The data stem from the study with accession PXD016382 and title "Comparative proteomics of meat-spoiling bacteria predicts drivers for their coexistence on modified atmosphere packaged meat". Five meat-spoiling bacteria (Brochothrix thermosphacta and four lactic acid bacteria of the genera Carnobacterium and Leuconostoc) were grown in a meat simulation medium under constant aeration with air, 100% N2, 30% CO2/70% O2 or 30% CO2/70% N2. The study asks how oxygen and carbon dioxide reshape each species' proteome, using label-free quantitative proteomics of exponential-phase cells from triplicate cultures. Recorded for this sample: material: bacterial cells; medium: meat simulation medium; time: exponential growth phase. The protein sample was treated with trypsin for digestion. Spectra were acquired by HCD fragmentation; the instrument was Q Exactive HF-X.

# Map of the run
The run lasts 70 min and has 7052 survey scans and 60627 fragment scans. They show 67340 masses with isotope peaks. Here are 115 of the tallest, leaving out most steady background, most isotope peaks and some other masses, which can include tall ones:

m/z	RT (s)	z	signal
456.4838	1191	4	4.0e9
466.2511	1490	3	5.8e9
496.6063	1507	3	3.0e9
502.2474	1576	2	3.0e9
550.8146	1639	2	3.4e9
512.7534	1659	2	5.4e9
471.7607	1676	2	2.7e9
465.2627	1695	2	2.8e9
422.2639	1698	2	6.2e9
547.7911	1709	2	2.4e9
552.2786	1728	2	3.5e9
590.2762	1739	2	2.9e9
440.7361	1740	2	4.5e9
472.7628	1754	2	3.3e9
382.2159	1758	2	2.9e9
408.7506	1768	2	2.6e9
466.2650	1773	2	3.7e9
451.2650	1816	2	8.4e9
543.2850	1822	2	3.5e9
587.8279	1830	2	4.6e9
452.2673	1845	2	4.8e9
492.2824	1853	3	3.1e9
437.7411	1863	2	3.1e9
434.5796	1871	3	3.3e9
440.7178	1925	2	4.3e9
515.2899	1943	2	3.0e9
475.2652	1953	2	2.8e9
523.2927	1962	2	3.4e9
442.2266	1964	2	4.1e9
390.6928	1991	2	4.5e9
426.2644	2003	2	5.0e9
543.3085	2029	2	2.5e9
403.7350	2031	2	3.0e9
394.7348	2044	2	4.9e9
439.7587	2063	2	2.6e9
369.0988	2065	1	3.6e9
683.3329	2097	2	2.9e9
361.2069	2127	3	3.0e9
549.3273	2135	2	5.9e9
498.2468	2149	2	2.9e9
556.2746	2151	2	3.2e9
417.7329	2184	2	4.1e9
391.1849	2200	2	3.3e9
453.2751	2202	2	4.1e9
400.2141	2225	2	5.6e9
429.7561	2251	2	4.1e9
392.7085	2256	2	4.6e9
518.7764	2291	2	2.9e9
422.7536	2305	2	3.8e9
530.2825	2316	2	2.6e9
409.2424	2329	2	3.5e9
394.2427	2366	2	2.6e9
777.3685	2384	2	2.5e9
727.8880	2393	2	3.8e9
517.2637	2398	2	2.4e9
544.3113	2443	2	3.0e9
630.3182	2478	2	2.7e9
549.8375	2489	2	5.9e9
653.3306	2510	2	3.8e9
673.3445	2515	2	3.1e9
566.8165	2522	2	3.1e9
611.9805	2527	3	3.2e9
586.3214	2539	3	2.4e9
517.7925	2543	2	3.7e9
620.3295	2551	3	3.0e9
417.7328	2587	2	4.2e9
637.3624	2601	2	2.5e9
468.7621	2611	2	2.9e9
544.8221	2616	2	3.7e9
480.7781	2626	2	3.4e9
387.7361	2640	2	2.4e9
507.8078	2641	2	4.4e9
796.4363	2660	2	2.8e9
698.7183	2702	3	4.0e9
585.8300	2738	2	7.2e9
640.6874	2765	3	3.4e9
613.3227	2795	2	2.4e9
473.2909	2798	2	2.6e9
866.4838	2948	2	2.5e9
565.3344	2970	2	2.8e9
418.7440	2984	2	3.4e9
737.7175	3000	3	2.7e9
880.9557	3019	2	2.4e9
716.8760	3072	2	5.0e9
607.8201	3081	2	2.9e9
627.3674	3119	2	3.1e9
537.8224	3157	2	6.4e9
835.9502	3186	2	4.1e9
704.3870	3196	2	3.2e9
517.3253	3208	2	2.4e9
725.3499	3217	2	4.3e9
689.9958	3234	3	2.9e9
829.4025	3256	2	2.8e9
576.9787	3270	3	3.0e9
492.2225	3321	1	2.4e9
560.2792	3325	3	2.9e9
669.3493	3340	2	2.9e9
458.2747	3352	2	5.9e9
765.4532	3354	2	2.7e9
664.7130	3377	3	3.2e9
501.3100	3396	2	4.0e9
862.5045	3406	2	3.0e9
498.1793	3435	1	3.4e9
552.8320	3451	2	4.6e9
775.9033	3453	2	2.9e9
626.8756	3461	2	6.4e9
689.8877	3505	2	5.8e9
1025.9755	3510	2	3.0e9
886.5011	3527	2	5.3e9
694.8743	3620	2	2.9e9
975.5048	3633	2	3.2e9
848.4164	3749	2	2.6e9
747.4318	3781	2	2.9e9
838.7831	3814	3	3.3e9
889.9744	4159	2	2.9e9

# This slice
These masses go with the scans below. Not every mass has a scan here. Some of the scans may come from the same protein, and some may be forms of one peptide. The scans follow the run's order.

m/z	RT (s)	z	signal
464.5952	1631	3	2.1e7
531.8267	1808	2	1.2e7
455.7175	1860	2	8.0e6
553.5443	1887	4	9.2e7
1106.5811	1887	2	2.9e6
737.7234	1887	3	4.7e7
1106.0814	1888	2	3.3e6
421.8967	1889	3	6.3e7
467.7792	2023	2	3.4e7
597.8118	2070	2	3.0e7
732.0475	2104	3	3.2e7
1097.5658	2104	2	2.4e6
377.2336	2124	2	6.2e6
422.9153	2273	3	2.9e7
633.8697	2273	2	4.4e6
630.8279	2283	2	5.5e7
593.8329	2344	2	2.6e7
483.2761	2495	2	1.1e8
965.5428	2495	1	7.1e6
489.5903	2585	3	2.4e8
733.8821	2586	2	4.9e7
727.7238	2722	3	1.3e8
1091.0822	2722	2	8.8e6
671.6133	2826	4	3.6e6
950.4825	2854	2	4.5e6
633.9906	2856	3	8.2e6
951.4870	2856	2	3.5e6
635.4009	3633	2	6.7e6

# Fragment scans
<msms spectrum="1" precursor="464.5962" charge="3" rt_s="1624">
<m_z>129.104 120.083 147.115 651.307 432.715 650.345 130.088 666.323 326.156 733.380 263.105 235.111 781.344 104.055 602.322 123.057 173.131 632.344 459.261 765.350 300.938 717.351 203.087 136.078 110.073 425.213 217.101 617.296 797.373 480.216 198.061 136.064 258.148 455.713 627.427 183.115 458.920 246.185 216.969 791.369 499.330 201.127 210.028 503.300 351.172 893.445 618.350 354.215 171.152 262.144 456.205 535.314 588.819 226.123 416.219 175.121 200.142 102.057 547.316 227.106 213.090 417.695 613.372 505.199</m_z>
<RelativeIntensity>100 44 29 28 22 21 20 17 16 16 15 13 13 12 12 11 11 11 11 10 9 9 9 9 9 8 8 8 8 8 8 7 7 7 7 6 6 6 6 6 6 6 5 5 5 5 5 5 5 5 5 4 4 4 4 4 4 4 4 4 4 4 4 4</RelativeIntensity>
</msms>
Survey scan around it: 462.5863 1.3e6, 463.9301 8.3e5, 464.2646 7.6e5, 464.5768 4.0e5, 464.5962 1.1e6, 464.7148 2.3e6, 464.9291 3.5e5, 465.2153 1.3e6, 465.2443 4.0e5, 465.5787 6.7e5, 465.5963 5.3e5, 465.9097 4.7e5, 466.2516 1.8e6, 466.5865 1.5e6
Candidate: KSGIIKNPEYDK, 99%
From: RNA polymerase sigma factor SigA (rpoD, A0AB35G0F0)
Ion assignments: imm. E (102.06) | y(1)-H2O (129.10) | y(1)-NH3 (130.09) | imm. Y (136.08) | y(1) (147.12) | int SGI (258.15) | y(2) (262.14) | y(5)²⁺ (326.16) | y(3) (425.21) | parent-NH3³⁺ (458.92) | b(5) (499.33) | int PEYD (505.20) | y(10)²⁺ (588.82) | b(6) (627.43) | y(11)²⁺ (632.34) | y(5) (651.31) | y(6) (765.35) | y(7) (893.45)

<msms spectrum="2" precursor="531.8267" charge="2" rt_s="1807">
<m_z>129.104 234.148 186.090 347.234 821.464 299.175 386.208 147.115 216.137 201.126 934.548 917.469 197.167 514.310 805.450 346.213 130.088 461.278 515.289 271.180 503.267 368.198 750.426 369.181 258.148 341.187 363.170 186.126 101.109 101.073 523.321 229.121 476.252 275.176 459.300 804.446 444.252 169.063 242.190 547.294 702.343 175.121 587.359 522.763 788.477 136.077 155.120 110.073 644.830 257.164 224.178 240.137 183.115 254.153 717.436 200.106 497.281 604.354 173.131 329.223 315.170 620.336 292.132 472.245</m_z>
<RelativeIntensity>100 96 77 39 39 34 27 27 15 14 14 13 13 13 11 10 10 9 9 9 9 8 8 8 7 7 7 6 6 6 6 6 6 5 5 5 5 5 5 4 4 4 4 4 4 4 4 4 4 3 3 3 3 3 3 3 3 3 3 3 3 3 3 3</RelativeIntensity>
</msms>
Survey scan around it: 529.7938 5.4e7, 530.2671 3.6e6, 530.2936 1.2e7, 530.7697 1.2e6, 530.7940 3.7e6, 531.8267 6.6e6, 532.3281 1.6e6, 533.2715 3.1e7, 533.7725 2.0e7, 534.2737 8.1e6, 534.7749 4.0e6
Candidate: KIAYQIAQK, 99%
From: GntR family transcriptional regulator (KIJ07_03270, A0ABS7V326)
Ion assignments: imm. Q (101.07) | a(1) (101.11) | y(1)-H2O (129.10) | y(1)-NH3 (130.09) | imm. Y (136.08) | y(1) (147.12) | b(2)-H2O (224.18) | b(2) (242.19) | y(2)-H2O (257.16) | y(2)-NH3 (258.15) | y(2) (275.18) | y(3) (346.21) | int AYQ (363.17) | y(4) (459.30) | y(5) (587.36) | b(5) (604.35) | b(6) (717.44) | y(6) (750.43) | b(7) (788.48) | y(7) (821.46) | y(8) (934.55)

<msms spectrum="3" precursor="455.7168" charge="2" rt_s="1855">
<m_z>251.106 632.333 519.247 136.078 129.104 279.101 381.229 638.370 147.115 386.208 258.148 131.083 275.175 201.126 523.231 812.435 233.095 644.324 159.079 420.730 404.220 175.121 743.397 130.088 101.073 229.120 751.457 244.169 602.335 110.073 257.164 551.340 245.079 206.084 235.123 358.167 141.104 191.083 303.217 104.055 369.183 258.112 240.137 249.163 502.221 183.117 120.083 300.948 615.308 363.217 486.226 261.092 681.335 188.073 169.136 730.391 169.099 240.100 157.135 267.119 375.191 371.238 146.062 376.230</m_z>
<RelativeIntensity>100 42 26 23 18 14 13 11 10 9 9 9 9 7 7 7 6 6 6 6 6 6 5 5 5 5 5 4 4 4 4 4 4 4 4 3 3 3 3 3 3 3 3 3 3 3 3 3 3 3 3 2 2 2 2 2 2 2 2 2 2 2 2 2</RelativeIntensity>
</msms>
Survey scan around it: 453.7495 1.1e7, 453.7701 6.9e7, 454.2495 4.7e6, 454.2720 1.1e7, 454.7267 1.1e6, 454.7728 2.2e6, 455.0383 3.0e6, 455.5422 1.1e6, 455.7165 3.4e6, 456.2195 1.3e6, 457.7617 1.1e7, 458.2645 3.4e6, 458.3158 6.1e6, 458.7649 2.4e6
Candidate: DYLDEQK, 99%
From: RNA polymerase sigma factor SigA (rpoD, A0AB35G0F0)
Ion assignments: imm. Q (101.07) | y(1)-H2O (129.10) | y(1)-NH3 (130.09) | imm. Y (136.08) | y(1) (147.12) | int LD-CO (201.13) | int LD (229.12) | int EQ-H2O (240.10) | int DE (245.08) | a(2) (251.11) | y(2)-H2O (257.16) | int EQ (258.11) | y(2)-NH3 (258.15) | b(2)-H2O (261.09) | y(2) (275.18) | b(2) (279.10) | int LDE (358.17) | y(3)-H2O (386.21) | y(3) (404.22) | int LDEQ (486.23) | y(4)-NH3 (502.22) | y(4) (519.25) | y(5)-NH3 (615.31) | y(5) (632.33)
Likely also present: SALSGIPHK (2+), giving b(2) (159.08) | y(3) (381.23) | y(5) (551.34) | y(6) (638.37) | y(7) (751.46)

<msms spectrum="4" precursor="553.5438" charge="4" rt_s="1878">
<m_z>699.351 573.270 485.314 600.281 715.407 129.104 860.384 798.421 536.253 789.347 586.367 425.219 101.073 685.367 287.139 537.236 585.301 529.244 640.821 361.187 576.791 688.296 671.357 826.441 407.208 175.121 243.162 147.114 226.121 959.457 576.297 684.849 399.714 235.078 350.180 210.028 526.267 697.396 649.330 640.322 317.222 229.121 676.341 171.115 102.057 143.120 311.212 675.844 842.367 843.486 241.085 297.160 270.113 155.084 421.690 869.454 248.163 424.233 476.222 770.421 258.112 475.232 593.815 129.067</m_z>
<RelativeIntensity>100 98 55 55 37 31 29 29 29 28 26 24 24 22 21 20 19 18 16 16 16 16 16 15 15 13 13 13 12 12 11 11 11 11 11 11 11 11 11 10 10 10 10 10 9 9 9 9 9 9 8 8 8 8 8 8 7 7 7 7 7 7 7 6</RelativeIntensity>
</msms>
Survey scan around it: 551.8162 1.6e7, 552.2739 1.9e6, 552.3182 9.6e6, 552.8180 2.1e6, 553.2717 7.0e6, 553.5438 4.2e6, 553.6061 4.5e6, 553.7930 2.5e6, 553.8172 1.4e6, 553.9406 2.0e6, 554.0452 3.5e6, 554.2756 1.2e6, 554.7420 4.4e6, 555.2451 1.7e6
Candidate: QNKPSKEELDQAQETPAGIK, 90%
From: RNA polymerase sigma factor SigA (rpoD, A0AB35G0F0)
Ion assignments: a(1) (101.07) | imm. E (102.06) | y(1)-H2O (129.10) | y(1) (147.11) | b(4)-NH3²⁺ (226.12) | y(5)²⁺ (243.16) | y(3) (317.22) | y(5) (485.31) | b(10)-H2O²⁺ (576.30) | b(10)-NH3²⁺ (576.79) | b(10)²⁺ (585.30) | y(6) (586.37) | b(11)-H2O²⁺ (640.32) | b(11)-NH3²⁺ (640.82) | b(11)²⁺ (649.33) | b(12)-H2O²⁺ (675.84) | b(12)-NH3²⁺ (676.34) | b(12)²⁺ (684.85) | y(7)-H2O (697.40) | y(7) (715.41) | y(8)-NH3 (826.44)
Likely also present: REGADAVVATDPDADR (3+), giving y(1) (175.12) | y(3) (361.19) | b(5) (529.24) | y(5) (573.27) | b(6) (600.28) | y(6) (688.30) | b(7) (699.35) | y(7) (789.35) | b(8) (798.42) | y(8) (860.38) | b(9) (869.45) | y(9) (959.46)

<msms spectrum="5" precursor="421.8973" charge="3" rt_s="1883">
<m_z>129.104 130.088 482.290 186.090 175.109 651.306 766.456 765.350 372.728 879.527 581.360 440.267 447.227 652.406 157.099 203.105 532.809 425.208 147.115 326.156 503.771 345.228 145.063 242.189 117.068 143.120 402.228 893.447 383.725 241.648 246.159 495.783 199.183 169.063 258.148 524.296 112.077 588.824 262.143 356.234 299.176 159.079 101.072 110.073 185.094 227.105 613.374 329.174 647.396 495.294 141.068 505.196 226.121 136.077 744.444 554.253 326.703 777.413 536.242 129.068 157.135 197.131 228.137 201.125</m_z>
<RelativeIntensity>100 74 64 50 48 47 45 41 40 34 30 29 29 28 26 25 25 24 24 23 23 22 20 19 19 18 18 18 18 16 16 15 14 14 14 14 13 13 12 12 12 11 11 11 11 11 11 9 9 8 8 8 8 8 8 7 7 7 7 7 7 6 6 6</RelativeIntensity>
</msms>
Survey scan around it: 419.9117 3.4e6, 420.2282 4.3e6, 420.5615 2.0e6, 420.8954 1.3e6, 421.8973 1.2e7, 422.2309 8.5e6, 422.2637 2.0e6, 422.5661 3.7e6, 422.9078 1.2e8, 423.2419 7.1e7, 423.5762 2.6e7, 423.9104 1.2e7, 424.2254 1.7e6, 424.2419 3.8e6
Relative to scan 1, the neutral mass is about 128.10 Da lighter. The peaks in common include scan 1's y(1), y(2), y(3), y(5), y(5)²⁺, y(6), y(7) and y(10)²⁺.
Candidate: SGIIKNPEYDK, 99%
From: RNA polymerase sigma factor SigA (rpoD, A0AB35G0F0)
Ion assignments: a(2) (117.07) | y(1)-H2O (129.10) | y(1)-NH3 (130.09) | imm. Y (136.08) | b(2) (145.06) | y(1) (147.12) | b(3) (258.15) | y(2) (262.14) | y(5)²⁺ (326.16) | int IKN (356.23) | y(3) (425.21) | y(7)²⁺ (447.23) | y(8)²⁺ (503.77) | int PEYD (505.20) | y(4)-H2O (536.24) | y(4) (554.25) | y(10)²⁺ (588.82) | b(6) (613.37) | y(5) (651.31) | y(6) (765.35) | y(7) (893.45)

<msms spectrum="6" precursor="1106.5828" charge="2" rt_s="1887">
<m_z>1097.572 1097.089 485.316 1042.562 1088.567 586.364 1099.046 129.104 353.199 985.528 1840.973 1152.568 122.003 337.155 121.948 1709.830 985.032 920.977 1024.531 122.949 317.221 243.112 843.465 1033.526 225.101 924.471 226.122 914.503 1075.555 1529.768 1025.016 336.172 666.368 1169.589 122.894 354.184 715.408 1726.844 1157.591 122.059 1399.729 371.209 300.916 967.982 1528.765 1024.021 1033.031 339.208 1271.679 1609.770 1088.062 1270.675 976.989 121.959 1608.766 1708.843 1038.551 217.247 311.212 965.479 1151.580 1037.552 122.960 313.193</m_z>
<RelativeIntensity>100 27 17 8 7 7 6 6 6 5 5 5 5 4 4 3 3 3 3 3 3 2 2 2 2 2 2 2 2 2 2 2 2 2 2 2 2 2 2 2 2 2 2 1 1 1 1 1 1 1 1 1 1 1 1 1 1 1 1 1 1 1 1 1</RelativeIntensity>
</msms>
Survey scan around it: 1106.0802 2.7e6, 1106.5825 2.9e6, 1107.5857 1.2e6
Candidate: QNKPSKEELDQAQETPAGIK picked at isotope +1, 99%
From: RNA polymerase sigma factor SigA (rpoD, A0AB35G0F0)
Ion assignments: y(1)-H2O (129.10) | b(2)-H2O (225.10) | int PAG (226.12) | b(2) (243.11) | int KPS (313.19) | y(3) (317.22) | int PAGI (339.21) | b(3)-H2O (353.20) | b(3)-NH3 (354.18) | b(3) (371.21) | y(5) (485.32) | y(6) (586.36) | b(6)-NH3 (666.37) | y(7) (715.41) | y(8) (843.47) | y(9) (914.50) | y(17)²⁺ (920.98) | y(18)²⁺ (985.03) | y(18)²⁺ isotope (985.53) | b(19)-H2O²⁺ (1024.02) | b(19)-H2O²⁺ isotope (1024.53) | b(19)²⁺ (1033.03) | y(19)-NH3²⁺ (1033.53) | y(10) (1042.56) | parent-NH3²⁺ (1097.57) | b(10)-H2O (1151.58) | b(10)-NH3 (1152.57) | y(11) (1157.59) | b(10) (1169.59) | y(12) (1270.68) | y(12) isotope (1271.68) | y(13) (1399.73) | y(14) (1528.77) | y(14) isotope (1529.77) | b(14)-NH3 (1608.77) | b(14)-NH3 isotope (1609.77) | b(15)-H2O (1708.84) | b(15)-NH3 (1709.83) | b(15) (1726.84)

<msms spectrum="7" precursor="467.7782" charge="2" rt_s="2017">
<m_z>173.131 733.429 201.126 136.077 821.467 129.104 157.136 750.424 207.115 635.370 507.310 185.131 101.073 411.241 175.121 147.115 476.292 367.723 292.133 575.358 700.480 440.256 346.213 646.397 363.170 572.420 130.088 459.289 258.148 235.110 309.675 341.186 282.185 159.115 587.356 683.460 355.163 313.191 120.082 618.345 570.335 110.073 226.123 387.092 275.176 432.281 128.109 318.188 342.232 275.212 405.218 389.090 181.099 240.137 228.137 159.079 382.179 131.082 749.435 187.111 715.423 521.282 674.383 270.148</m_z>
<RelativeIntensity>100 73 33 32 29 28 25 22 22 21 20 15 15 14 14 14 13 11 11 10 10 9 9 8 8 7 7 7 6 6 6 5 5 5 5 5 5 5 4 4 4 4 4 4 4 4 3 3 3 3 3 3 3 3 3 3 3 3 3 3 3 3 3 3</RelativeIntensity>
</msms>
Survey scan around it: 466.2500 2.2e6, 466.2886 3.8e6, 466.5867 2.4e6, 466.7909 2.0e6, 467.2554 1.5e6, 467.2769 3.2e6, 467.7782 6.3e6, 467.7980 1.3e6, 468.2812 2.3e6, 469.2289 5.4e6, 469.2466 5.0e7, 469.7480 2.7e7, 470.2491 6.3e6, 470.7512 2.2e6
Compared with scan 2, this peptide measures about 128.10 Da lighter. Shared peaks include scan 2's y(1), y(2), y(3), y(5), y(6) and y(7).
Candidate: IAYQIAQK, 99%
From: GntR family transcriptional regulator (KIJ07_03270, A0ABS7V326)
Ion assignments: imm. Q (101.07) | y(1)-H2O (129.10) | y(1)-NH3 (130.09) | imm. Y (136.08) | y(1) (147.12) | a(2) (157.14) | b(2) (185.13) | y(2)-NH3 (258.15) | y(2) (275.18) | int QIA (313.19) | y(3) (346.21) | int AYQ (363.17) | int YQI (405.22) | y(5)-NH3 (570.34) | y(5) (587.36) | y(6) (750.42) | y(7) (821.47)
Likely also present: TVSAVTISR (2+), giving y(1) (175.12) | b(2) (201.13) | y(4) (476.29) | y(5) (575.36) | y(6) (646.40) | y(7) (733.43)

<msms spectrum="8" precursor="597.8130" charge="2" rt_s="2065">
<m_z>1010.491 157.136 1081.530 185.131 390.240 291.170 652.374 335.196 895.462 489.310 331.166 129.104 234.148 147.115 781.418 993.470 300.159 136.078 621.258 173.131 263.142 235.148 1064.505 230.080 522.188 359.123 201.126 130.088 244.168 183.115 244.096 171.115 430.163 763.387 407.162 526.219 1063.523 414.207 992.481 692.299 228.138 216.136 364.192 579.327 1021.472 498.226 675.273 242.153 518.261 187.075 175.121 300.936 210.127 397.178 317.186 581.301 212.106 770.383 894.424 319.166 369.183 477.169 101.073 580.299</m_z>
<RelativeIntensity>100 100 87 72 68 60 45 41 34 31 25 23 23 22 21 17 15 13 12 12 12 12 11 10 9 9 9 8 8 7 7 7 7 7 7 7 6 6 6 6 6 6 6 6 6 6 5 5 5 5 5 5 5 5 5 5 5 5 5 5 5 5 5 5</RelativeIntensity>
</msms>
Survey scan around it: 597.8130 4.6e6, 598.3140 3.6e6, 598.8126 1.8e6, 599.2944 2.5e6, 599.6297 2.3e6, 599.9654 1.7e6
Candidate: IADNEYVVGSK, 99%
From: GntR family transcriptional regulator (KIJ07_03270, A0ABS7V326)
Ion assignments: y(1)-H2O (129.10) | y(1)-NH3 (130.09) | imm. Y (136.08) | y(1) (147.12) | a(2) (157.14) | b(2) (185.13) | int AD (187.08) | y(2)-H2O (216.14) | int DN (230.08) | y(2) (234.15) | int YV-CO (235.15) | int NE (244.10) | int YV (263.14) | y(3) (291.17) | b(3) (300.16) | int DNE (359.12) | y(4) (390.24) | b(4)-NH3 (397.18) | int NEY (407.16) | b(4) (414.21) | int ADNE (430.16) | y(5) (489.31) | int DNEY (522.19) | b(5)-NH3 (526.22) | y(6) (652.37) | y(7) (781.42) | y(8) (895.46) | y(9)-H2O (992.48) | y(9)-NH3 (993.47) | y(9) (1010.49) | y(10)-H2O (1063.52) | y(10)-NH3 (1064.51) | y(10) (1081.53)

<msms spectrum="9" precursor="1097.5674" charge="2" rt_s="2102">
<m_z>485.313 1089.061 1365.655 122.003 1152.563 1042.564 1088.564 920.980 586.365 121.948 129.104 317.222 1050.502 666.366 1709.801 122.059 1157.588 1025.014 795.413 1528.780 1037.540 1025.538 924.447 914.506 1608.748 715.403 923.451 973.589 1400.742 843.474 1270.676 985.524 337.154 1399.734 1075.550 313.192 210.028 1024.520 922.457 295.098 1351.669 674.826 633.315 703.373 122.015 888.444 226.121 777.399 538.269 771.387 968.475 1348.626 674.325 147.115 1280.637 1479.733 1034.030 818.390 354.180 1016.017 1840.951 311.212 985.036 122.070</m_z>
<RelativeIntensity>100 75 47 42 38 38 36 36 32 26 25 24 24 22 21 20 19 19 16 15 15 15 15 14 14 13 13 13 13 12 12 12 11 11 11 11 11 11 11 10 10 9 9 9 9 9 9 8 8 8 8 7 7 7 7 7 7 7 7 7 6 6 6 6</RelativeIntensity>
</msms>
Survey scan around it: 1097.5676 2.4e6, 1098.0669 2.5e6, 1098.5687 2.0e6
Against scan 4, this peptide measures about 17.03 Da lighter. The peaks in common include scan 4's y(1), y(3), y(5), y(6) and y(7).
Candidate: (-17.03)-QNKPSKEELDQAQETPAGIK, 99%
From: RNA polymerase sigma factor SigA (rpoD, A0AB35G0F0)
Ion assignments: y(1)-H2O (129.10) | y(1) (147.12) | int PAG (226.12) | int KPS (313.19) | y(3) (317.22) | b(3)-NH3 (337.15) | b(3) (354.18) | y(5) (485.31) | b(5) (538.27) | y(6) (586.37) | b(6) (666.37) | y(7) (715.40) | b(7)-H2O (777.40) | b(7) (795.41) | y(8) (843.47) | y(9) (914.51) | y(17)²⁺ (920.98) | b(8) (924.45) | y(18)²⁺ (985.04) | b(19)-NH3²⁺ (1016.02) | b(19)²⁺ (1024.52) | b(19)²⁺ isotope (1025.01) | y(10)-NH3 (1025.54) | b(9) (1037.54) | y(10) (1042.56) | parent-H2O²⁺ (1088.56) | parent-NH3²⁺ (1089.06) | b(10) (1152.56) | y(11) (1157.59) | y(12) (1270.68) | b(11) (1280.64) | b(12) (1351.67) | y(13) (1399.73) | y(13) isotope (1400.74) | b(13) (1479.73) | y(14) (1528.78) | b(14) (1608.75) | b(15) (1709.80) | y(17) (1840.95)

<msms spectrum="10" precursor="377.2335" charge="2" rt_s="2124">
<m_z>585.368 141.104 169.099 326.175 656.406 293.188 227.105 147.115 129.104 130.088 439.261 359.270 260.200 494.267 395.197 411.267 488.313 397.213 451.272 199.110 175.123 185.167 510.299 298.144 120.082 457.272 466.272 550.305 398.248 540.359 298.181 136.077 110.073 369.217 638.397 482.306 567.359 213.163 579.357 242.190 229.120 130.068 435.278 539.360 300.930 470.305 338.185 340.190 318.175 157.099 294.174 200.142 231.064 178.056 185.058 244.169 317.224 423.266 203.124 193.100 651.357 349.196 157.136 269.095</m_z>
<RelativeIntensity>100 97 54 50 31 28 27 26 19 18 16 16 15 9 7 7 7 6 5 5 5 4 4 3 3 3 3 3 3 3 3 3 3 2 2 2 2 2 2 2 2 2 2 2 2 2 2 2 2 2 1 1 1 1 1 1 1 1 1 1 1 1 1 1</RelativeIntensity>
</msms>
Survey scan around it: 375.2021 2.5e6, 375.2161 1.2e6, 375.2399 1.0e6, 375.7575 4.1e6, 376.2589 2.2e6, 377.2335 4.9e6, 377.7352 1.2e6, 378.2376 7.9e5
Candidate: PAPEVLK, 99%
From: RNA polymerase sigma factor SigA (rpoD, A0AB35G0F0)
Ion assignments: y(1)-H2O (129.10) | y(1)-NH3 (130.09) | a(2) (141.10) | y(1) (147.12) | b(2) (169.10) | int VL-CO (185.17) | int PE-CO (199.11) | int VL (213.16) | int PE (227.11) | int EV (229.12) | y(2)-H2O (242.19) | y(2) (260.20) | y(5)²⁺ (293.19) | int APE (298.14) | int PEV (326.18) | y(3) (359.27) | b(4) (395.20) | int APEV (397.21) | int PEVL (439.26) | a(5) (466.27) | y(4)-H2O (470.31) | y(4) (488.31) | b(5) (494.27) | y(5)-H2O (567.36) | y(5) (585.37) | y(6)-H2O (638.40) | y(6) (656.41)

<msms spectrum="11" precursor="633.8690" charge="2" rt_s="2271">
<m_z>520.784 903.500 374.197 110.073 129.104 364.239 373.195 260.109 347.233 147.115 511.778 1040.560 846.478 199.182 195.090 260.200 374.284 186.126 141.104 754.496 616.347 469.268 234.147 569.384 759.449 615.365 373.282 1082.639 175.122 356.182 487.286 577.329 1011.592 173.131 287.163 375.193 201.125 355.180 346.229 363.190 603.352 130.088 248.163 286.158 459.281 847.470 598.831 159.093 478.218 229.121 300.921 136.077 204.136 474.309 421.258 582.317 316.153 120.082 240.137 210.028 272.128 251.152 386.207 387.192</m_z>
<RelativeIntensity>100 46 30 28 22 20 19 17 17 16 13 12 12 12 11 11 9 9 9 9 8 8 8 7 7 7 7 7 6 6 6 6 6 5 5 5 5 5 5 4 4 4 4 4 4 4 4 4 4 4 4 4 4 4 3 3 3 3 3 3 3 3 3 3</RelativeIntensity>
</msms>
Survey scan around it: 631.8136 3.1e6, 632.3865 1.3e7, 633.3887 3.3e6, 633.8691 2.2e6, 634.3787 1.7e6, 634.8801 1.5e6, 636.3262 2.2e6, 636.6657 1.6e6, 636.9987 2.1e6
Candidate: LIHGSGVEVLSR, 99%
From: GntR family transcriptional regulator (KIJ07_03270, A0ABS7V326)
Ion assignments: imm. H (110.07) | int LS-CO (173.13) | y(1) (175.12) | int HG (195.09) | a(2) (199.18) | int LS (201.13) | int VE (229.12) | int IH (251.15) | b(3)-H2O (346.23) | b(3) (364.24) | b(4) (421.26) | y(4) (474.31) | y(10)-H2O²⁺ (511.78) | y(10)²⁺ (520.78) | y(11)²⁺ (577.33) | y(5) (603.35) | y(7) (759.45) | y(8) (846.48) | y(9) (903.50) | y(10) (1040.56)

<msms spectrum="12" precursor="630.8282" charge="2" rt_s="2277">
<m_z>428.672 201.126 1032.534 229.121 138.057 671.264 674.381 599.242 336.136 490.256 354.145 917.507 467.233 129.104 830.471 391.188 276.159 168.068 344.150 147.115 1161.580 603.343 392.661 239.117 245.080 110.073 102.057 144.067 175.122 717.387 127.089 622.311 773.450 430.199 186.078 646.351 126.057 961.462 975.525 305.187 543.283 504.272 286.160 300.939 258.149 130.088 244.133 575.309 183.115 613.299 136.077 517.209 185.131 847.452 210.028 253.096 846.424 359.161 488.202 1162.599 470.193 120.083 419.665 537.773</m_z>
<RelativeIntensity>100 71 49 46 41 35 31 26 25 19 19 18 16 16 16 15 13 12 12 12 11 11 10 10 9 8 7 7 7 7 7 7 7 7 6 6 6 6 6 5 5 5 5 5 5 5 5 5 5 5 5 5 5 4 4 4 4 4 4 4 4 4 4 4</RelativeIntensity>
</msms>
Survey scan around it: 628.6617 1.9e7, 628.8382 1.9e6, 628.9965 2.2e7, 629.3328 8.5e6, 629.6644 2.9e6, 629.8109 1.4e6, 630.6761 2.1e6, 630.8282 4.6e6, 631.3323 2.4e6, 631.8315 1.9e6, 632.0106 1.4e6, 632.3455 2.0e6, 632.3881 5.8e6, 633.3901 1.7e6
Candidate: VEDSGVAIVDEK, 99%
From: RNA polymerase sigma factor SigA (rpoD, A0AB35G0F0)
Ion assignments: imm. E (102.06) | y(1)-H2O (129.10) | y(1)-NH3 (130.09) | y(1) (147.12) | int AI (185.13) | a(2) (201.13) | b(2) (229.12) | int SGV (244.13) | int ED (245.08) | y(2)-H2O (258.15) | y(2) (276.16) | b(3) (344.15) | int DSGV (359.16) | y(3) (391.19) | b(5)-H2O (470.19) | b(5) (488.20) | y(4) (490.26) | y(5) (603.34) | parent-NH3²⁺ (622.31) | y(6) (674.38) | y(7) (773.45) | y(8) (830.47) | y(9) (917.51) | y(10) (1032.53) | y(11) (1161.58)

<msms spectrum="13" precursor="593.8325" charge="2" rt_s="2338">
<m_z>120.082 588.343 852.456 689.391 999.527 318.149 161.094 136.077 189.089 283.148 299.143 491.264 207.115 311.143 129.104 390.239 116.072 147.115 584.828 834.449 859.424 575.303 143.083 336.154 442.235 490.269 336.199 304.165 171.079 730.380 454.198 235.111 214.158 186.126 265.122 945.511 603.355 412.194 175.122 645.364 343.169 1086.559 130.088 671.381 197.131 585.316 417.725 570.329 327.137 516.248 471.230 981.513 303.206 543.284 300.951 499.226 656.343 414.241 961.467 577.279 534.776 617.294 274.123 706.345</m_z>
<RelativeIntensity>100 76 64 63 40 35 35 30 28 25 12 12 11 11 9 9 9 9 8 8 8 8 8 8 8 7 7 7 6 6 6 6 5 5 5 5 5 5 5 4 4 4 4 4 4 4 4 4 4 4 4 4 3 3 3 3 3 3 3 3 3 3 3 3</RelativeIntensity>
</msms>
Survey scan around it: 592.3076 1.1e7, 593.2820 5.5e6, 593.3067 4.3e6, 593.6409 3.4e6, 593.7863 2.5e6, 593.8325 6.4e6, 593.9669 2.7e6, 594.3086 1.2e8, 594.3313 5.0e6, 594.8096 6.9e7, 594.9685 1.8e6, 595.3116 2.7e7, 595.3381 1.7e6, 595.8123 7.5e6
Candidate: QINDLITNQK, 90%
From: GntR family transcriptional regulator (KIJ07_03270, A0ABS7V326)
Ion assignments: y(1)-H2O (129.10) | y(1)-NH3 (130.09) | y(1) (147.12) | a(2) (214.16) | b(4)-NH3 (454.20) | y(4) (490.27) | parent-H2O²⁺ (584.83) | parent-NH3²⁺ (585.32) | y(5) (603.36) | y(8) (945.51)

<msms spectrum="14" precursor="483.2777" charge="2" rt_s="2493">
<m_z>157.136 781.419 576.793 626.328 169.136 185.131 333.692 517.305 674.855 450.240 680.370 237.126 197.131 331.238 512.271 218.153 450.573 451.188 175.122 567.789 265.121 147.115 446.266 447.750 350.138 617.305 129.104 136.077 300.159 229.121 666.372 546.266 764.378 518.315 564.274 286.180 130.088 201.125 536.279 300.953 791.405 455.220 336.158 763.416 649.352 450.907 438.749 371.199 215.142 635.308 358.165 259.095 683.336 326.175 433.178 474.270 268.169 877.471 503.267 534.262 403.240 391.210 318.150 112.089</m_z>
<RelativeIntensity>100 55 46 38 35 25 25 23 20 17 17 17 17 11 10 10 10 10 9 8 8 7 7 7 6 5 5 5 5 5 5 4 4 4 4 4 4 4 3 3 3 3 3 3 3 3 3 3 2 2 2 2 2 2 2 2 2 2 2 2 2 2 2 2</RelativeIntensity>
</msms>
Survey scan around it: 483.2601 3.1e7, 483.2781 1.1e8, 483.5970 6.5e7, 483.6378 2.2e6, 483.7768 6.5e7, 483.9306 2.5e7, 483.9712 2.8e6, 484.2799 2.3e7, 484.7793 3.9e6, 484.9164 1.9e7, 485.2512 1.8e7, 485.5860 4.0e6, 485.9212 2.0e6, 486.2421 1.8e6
Candidate: AITYADLAK, 90%
From: RNA polymerase sigma factor SigA (rpoD, A0AB35G0F0)
Ion assignments: y(1)-H2O (129.10) | y(1)-NH3 (130.09) | imm. Y (136.08) | y(1) (147.12) | a(2) (157.14) | b(2) (185.13) | int IT-H2O (197.13) | y(2)-NH3 (201.13) | int IT (215.14) | y(2) (218.15) | int DL (229.12) | int TY-CO (237.13) | int TY (265.12) | b(3)-H2O (268.17) | b(3) (286.18) | int ADL (300.16) | int TYA-H2O (318.15) | y(3) (331.24) | int TYA (336.16) | int YAD (350.14) | int ADLA (371.20) | y(7)²⁺ (391.21) | y(8)-H2O²⁺ (438.75) | y(4) (446.27) | int TYAD (451.19) | parent-H2O²⁺ (474.27) | y(5) (517.31) | b(6)-H2O (617.31) | b(6) (635.31) | y(6) (680.37) | y(7) (781.42) | y(8)-NH3 (877.47)

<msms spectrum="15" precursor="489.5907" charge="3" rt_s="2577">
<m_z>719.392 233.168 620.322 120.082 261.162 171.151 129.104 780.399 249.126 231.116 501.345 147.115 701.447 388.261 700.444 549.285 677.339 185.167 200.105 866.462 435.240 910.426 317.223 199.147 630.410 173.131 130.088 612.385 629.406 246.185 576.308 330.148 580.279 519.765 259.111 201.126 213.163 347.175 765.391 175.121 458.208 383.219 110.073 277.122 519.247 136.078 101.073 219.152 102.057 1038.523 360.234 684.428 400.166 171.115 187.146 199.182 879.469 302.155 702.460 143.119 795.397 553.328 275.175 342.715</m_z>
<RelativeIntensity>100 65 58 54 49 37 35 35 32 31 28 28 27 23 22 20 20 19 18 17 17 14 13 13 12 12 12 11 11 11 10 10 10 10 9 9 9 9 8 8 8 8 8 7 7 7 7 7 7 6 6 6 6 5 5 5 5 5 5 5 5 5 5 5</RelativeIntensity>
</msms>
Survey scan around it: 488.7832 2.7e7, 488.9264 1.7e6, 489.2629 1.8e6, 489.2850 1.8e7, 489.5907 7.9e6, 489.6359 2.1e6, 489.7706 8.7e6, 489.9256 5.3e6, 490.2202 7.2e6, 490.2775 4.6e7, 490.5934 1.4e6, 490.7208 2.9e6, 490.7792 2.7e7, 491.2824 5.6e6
Relative to scan 3, the neutral mass is about 556.33 Da heavier. The peaks in common include scan 3's y(1), y(2) and y(4).
Candidate: ISDIKDYLDEQK, 90%
From: RNA polymerase sigma factor SigA (rpoD, A0AB35G0F0)
Ion assignments: imm. Q (101.07) | imm. E (102.06) | y(1)-H2O (129.10) | y(1)-NH3 (130.09) | imm. Y (136.08) | y(1) (147.12) | a(2) (173.13) | b(2) (201.13) | y(2) (275.18) | y(4) (519.25) | y(8)²⁺ (519.77) | y(9)²⁺ (576.31) | y(11)²⁺ (677.34) | y(6) (795.40) | y(7) (910.43) | y(8) (1038.52)
Likely also present: EFAQLAAVK (2+), giving y(2) (246.19) | b(2) (277.12) | y(3) (317.22) | y(4) (388.26) | y(5) (501.35) | y(6) (629.41) | y(7) (700.44)

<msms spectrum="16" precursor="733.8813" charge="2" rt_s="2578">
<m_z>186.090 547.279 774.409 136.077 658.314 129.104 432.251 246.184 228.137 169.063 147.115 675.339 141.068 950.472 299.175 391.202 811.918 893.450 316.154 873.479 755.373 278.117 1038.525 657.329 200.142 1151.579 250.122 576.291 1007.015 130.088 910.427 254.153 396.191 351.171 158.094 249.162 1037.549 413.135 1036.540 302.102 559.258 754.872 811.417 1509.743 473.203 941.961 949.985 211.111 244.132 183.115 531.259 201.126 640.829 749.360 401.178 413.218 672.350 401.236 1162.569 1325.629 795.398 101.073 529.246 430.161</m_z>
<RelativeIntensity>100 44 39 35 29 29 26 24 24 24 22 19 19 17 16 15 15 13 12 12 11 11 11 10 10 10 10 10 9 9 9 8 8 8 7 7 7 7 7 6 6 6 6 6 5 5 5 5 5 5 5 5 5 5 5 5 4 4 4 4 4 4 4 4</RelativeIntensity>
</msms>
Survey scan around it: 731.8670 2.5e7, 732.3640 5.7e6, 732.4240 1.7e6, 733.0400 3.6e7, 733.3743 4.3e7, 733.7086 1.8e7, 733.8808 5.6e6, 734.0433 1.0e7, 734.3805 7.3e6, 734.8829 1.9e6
The same neutral mass as scan 15, at another charge and at about the same time. The peaks in common include scan 15's b(2), y(1), y(6), y(7) and y(8).
Candidate: ISDIKDYLDEQK, 99%
From: RNA polymerase sigma factor SigA (rpoD, A0AB35G0F0)
Ion assignments: imm. Q (101.07) | y(1)-H2O (129.10) | y(1)-NH3 (130.09) | imm. Y (136.08) | y(1) (147.12) | b(2)-H2O (183.12) | b(2) (201.13) | b(3) (316.15) | y(6) (795.40) | y(7) (910.43) | y(8) (1038.53)

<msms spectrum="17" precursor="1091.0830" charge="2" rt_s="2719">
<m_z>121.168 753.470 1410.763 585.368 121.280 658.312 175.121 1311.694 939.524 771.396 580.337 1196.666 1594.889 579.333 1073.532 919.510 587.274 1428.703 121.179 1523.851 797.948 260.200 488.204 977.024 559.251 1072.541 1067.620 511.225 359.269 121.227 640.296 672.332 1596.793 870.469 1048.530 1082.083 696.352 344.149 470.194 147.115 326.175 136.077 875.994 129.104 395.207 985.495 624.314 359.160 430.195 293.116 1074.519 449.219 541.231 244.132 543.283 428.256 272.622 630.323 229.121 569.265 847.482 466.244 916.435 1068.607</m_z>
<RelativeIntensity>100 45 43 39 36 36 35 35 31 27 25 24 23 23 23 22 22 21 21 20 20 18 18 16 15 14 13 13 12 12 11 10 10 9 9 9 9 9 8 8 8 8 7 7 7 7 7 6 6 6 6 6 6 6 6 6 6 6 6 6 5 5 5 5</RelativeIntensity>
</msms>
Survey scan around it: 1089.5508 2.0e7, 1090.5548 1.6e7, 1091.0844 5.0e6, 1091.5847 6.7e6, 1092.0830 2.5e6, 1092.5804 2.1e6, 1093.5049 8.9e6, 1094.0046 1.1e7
Compared with scan 12, this peptide measures about 920.51 Da heavier. Shared peaks include that scan's b(2), b(3), b(5) and y(1). Moved by the same mass: scan 12's y(2) to 1196.67 (y(11) here), y(3) to 1311.69 (y(12) here), y(4) to 1410.76 (y(13) here), y(5) to 1523.85 (y(14) here), y(6) to 1594.89 (y(15) here).
Candidate: VEDSGVAIVDEKGEPAPEVLK, 99%
From: RNA polymerase sigma factor SigA (rpoD, A0AB35G0F0)
Ion assignments: y(1)-H2O (129.10) | y(1) (147.12) | b(2) (229.12) | int SGV (244.13) | y(2) (260.20) | int PEV (326.18) | b(3) (344.15) | int DSGV (359.16) | y(3) (359.27) | int DEKG (430.20) | b(5)-H2O (470.19) | b(5) (488.20) | b(6)-H2O (569.27) | y(5) (585.37) | b(6) (587.27) | b(7)-H2O (640.30) | b(7) (658.31) | b(8) (771.40) | y(15)²⁺ (797.95) | y(16)²⁺ (847.48) | b(9) (870.47) | y(17)²⁺ (875.99) | y(18)²⁺ (919.51) | y(9) (939.52) | y(19)²⁺ (977.02) | b(10) (985.50) | y(10) (1067.62) | parent-H2O²⁺ (1082.08) | y(11) (1196.67) | y(12) (1311.69) | y(13) (1410.76) | b(14) (1428.70) | y(14) (1523.85) | y(15) (1594.89) | b(16) (1596.79)

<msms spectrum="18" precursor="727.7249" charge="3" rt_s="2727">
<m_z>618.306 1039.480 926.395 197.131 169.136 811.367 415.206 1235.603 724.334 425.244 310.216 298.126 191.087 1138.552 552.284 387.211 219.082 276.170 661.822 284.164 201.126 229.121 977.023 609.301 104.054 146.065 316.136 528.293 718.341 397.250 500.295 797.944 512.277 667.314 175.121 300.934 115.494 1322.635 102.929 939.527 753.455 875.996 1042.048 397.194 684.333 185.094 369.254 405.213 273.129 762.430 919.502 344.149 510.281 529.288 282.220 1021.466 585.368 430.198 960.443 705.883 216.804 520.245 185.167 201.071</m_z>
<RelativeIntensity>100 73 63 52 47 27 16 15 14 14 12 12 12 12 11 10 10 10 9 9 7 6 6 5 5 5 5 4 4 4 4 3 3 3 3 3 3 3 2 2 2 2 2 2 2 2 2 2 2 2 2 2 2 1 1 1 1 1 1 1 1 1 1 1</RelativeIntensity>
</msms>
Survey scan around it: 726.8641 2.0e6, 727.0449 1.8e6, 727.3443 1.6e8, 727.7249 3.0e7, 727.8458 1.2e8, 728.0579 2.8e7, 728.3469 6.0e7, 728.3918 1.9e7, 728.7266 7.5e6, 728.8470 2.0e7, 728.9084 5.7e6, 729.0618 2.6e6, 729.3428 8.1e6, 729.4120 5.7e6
Same neutral mass as scan 17, in a different charge state and at about the same time. The peaks in common include scan 17's b(2), b(3), y(5), y(9), y(15)²⁺, y(17)²⁺, y(18)²⁺ and y(19)²⁺.
Candidate: VEDSGVAIVDEKGEPAPEVLK, 90%
From: RNA polymerase sigma factor SigA (rpoD, A0AB35G0F0)
Ion assignments: a(2) (201.13) | b(2) (229.12) | b(3) (344.15) | y(5) (585.37) | y(13)²⁺ (705.88) | y(7) (753.46) | y(14)²⁺ (762.43) | y(15)²⁺ (797.94) | y(17)²⁺ (876.00) | y(18)²⁺ (919.50) | y(9) (939.53) | y(19)²⁺ (977.02)

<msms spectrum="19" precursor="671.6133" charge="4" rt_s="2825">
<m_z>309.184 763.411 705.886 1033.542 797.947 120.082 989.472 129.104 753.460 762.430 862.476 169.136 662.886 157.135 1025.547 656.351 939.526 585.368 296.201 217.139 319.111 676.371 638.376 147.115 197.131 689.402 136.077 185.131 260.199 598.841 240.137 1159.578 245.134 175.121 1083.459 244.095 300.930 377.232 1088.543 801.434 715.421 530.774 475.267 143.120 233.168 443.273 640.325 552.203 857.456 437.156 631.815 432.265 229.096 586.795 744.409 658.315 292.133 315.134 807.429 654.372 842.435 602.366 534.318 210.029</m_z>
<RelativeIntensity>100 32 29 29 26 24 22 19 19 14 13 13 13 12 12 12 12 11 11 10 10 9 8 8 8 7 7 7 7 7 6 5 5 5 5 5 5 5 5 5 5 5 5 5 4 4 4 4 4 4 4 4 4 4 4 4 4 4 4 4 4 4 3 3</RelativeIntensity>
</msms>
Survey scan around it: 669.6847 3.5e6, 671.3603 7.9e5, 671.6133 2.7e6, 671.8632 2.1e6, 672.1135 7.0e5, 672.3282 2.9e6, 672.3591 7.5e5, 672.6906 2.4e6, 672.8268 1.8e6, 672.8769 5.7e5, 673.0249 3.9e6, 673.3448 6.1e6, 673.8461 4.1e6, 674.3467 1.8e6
Candidate: LMEKVEDSGVAIVDEKGEPAPEVLK picked at isotope +1, 99%
From: RNA polymerase sigma factor SigA (rpoD, A0AB35G0F0)
Ion assignments: y(1)-H2O (129.10) | y(1) (147.12) | a(2) (217.14) | b(2) (245.13) | y(2) (260.20) | y(7)²⁺ (377.23) | y(10)²⁺ (534.32) | y(5) (585.37) | y(11)²⁺ (598.84) | y(12)²⁺ (656.35) | y(13)²⁺ (705.89) | y(7) (753.46) | y(14)²⁺ (762.43) | y(15)²⁺ (797.95) | y(9) (939.53) | b(9) (989.47) | b(10) (1088.54) | b(11) (1159.58)

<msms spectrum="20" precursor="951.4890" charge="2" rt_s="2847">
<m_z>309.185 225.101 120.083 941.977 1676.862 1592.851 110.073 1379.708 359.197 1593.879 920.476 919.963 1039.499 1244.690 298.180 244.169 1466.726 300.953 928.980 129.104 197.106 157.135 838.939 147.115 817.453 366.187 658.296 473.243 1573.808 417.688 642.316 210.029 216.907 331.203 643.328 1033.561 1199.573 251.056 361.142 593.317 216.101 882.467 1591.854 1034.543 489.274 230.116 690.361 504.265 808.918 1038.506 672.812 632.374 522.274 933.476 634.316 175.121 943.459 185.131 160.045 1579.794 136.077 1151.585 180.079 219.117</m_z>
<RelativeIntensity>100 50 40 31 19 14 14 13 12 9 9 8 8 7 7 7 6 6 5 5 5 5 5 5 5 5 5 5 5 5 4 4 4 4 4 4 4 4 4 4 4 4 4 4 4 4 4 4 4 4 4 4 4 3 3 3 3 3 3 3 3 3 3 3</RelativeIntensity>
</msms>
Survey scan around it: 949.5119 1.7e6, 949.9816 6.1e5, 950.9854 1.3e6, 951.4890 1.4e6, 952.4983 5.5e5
Candidate: HSPLSPYELELSTDSPK picked at isotope +2, 75%; alternatively something else, 25%
From: GntR family transcriptional regulator (KIJ07_03270, A0ABS7V326), if the peptide is right
Ion assignments: imm. H (110.07) | y(1)-H2O (129.10) | imm. Y (136.08) | y(1) (147.12) | a(2) (197.11) | b(2) (225.10) | y(2) (244.17) | y(3) (331.20) | b(5)-H2O (504.27) | b(5) (522.27) | y(6) (634.32) | parent-NH3²⁺ (941.98)

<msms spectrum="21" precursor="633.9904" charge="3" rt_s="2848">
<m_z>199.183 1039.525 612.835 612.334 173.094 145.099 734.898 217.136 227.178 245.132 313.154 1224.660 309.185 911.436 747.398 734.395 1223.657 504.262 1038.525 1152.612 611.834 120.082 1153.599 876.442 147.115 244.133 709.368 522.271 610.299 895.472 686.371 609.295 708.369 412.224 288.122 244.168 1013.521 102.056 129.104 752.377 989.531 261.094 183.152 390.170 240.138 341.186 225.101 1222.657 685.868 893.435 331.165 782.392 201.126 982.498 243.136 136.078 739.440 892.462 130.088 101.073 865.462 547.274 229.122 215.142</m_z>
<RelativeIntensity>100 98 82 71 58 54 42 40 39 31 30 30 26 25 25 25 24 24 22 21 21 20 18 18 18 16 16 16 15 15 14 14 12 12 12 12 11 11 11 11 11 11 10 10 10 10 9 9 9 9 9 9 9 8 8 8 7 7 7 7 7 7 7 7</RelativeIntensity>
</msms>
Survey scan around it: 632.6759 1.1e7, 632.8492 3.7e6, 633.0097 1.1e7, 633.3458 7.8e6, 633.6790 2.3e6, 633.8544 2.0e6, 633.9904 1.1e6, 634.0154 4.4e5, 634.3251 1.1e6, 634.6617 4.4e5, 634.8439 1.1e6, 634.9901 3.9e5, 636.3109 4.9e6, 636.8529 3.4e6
Candidate: HSPLSPYELELSTDSPK, 90%
From: GntR family transcriptional regulator (KIJ07_03270, A0ABS7V326)
Ion assignments: imm. E (102.06) | y(1)-H2O (129.10) | y(1)-NH3 (130.09) | imm. Y (136.08) | y(1) (147.12) | b(2) (225.10) | y(2) (244.17) | b(5)-H2O (504.26) | b(5) (522.27) | y(5) (547.27) | y(7) (747.40) | b(7) (782.39) | y(8) (876.44) | b(8) (911.44) | y(9) (989.53)

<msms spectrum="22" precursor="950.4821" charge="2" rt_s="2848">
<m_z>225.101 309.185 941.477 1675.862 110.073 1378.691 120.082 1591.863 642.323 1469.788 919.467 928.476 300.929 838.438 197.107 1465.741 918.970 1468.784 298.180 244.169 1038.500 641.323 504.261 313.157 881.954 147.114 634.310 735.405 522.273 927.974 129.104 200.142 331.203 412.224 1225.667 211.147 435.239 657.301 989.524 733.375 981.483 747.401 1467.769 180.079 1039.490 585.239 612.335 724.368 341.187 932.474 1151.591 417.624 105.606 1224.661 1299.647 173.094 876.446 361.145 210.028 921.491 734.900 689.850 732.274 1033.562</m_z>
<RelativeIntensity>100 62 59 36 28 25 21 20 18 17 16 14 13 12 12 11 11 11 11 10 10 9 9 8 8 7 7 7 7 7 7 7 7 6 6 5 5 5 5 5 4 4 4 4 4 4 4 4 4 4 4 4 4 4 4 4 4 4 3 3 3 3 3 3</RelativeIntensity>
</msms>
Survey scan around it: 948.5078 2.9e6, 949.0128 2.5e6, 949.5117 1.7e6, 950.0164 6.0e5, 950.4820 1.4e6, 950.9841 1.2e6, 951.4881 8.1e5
The same neutral mass as scan 21, in a different charge state and at about the same time. Recurring here: that scan's b(2), b(5), y(1), y(2), y(7), y(8) and y(9).
Candidate: HSPLSPYELELSTDSPK, 99%
From: GntR family transcriptional regulator (KIJ07_03270, A0ABS7V326)
Ion assignments: imm. H (110.07) | y(1)-H2O (129.10) | y(1) (147.11) | a(2) (197.11) | int PL (211.15) | b(2) (225.10) | y(2) (244.17) | int SPL (298.18) | y(3) (331.20) | b(4) (435.24) | b(5)-H2O (504.26) | b(5) (522.27) | y(6) (634.31) | y(11)²⁺ (641.32) | y(12)²⁺ (689.85) | y(13)-H2O²⁺ (724.37) | y(13)²⁺ (733.38) | y(7) (747.40) | y(15)²⁺ (838.44) | y(8) (876.45) | y(16)²⁺ (881.95) | parent-H2O²⁺ (941.48) | y(9) (989.52) | y(12) (1378.69) | y(13) (1465.74) | y(15) (1675.86)

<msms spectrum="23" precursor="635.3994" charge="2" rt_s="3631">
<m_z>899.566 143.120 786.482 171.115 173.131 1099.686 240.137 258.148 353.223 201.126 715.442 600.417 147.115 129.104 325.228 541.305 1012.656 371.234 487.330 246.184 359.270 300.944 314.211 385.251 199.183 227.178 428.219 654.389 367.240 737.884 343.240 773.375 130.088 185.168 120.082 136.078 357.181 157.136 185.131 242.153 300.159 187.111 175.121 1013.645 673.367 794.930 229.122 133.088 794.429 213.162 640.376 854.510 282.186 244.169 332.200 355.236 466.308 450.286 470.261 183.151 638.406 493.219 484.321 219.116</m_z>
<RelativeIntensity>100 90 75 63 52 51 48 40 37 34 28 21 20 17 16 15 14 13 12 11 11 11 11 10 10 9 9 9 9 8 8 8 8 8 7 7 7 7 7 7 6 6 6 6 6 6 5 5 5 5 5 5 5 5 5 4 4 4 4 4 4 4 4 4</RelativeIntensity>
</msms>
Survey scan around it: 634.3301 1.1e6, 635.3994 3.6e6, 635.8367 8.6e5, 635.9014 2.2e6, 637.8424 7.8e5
Candidate: AVSILADLQIVK, 99%
From: GntR family transcriptional regulator (KIJ07_03270, A0ABS7V326)
Ion assignments: y(1)-H2O (129.10) | y(1)-NH3 (130.09) | a(2) (143.12) | y(1) (147.12) | int LA-CO (157.14) | b(2) (171.12) | int SI-CO (173.13) | int LA (185.13) | int IV-CO (185.17) | int VS (187.11) | int IL-CO (199.18) | int SI (201.13) | int IV (213.16) | int IL (227.18) | int DL (229.12) | b(3)-H2O (240.14) | int LQ (242.15) | y(2) (246.18) | b(3) (258.15) | int LAD (300.16) | int SIL (314.21) | a(4) (343.24) | b(4)-H2O (353.22) | int LQI (355.24) | int DLQ (357.18) | y(3) (359.27) | b(4) (371.23) | int SILA (385.25) | int ADLQ (428.22) | y(8)²⁺ (450.29) | b(5)-H2O (466.31) | b(5) (484.32) | y(4) (487.33) | y(5) (600.42) | y(6) (715.44) | y(7) (786.48) | y(8) (899.57) | y(9) (1012.66) | y(10) (1099.69)

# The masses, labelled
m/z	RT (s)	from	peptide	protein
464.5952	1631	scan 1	KSGIIKNPEYDK	rpoD
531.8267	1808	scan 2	KIAYQIAQK	GntR family transcriptional regulator (A0ABS7V326)
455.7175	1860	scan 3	DYLDEQK	rpoD
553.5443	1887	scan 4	QNKPSKEELDQAQETPAGIK	rpoD
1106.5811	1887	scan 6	QNKPSKEELDQAQETPAGIK picked at isotope +1	rpoD
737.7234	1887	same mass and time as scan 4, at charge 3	QNKPSKEELDQAQETPAGIK	rpoD
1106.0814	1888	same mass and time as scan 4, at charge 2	QNKPSKEELDQAQETPAGIK	rpoD
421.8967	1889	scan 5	SGIIKNPEYDK	rpoD
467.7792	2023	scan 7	IAYQIAQK	GntR family transcriptional regulator (A0ABS7V326)
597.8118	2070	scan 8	IADNEYVVGSK	GntR family transcriptional regulator (A0ABS7V326)
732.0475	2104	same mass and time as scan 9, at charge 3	(-17.03)-QNKPSKEELDQAQETPAGIK	rpoD
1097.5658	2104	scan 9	(-17.03)-QNKPSKEELDQAQETPAGIK	rpoD
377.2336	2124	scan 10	PAPEVLK	rpoD
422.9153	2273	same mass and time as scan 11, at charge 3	LIHGSGVEVLSR	GntR family transcriptional regulator (A0ABS7V326)
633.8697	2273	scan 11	LIHGSGVEVLSR	GntR family transcriptional regulator (A0ABS7V326)
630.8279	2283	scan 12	VEDSGVAIVDEK	rpoD
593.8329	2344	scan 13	QINDLITNQK	GntR family transcriptional regulator (A0ABS7V326)
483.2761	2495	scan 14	AITYADLAK	rpoD
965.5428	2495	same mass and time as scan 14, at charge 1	AITYADLAK	rpoD
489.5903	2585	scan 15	ISDIKDYLDEQK	rpoD
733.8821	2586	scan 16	ISDIKDYLDEQK	rpoD
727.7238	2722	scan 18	VEDSGVAIVDEKGEPAPEVLK	rpoD
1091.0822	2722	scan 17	VEDSGVAIVDEKGEPAPEVLK	rpoD
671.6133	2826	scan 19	LMEKVEDSGVAIVDEKGEPAPEVLK picked at isotope +1	rpoD
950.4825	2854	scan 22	HSPLSPYELELSTDSPK	GntR family transcriptional regulator (A0ABS7V326)
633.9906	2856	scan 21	HSPLSPYELELSTDSPK	GntR family transcriptional regulator (A0ABS7V326)
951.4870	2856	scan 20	HSPLSPYELELSTDSPK picked at isotope +2 (uncertain)	GntR family transcriptional regulator (A0ABS7V326), if the peptide is right
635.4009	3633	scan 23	AVSILADLQIVK	GntR family transcriptional regulator (A0ABS7V326)

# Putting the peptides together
- Scans 1, 3, 4, 5, 6, 9, 10, 12, 14, 15, 16, 17, 18 and 19: 10 peptides of RNA polymerase sigma factor SigA (rpoD, A0AB35G0F0). These scans cover residues 10-21, 59-70, 84-92, 108-132 and 135-154 of its 432 residues.
- Scans 2, 7, 8, 11, 13, 21, 22 and 23: 7 peptides of GntR family transcriptional regulator (KIJ07_03270, A0ABS7V326). These scans cover residues 11-30, 51-74, 96-105 and 128-144 of its 206 residues. Scan 20 may belong here too.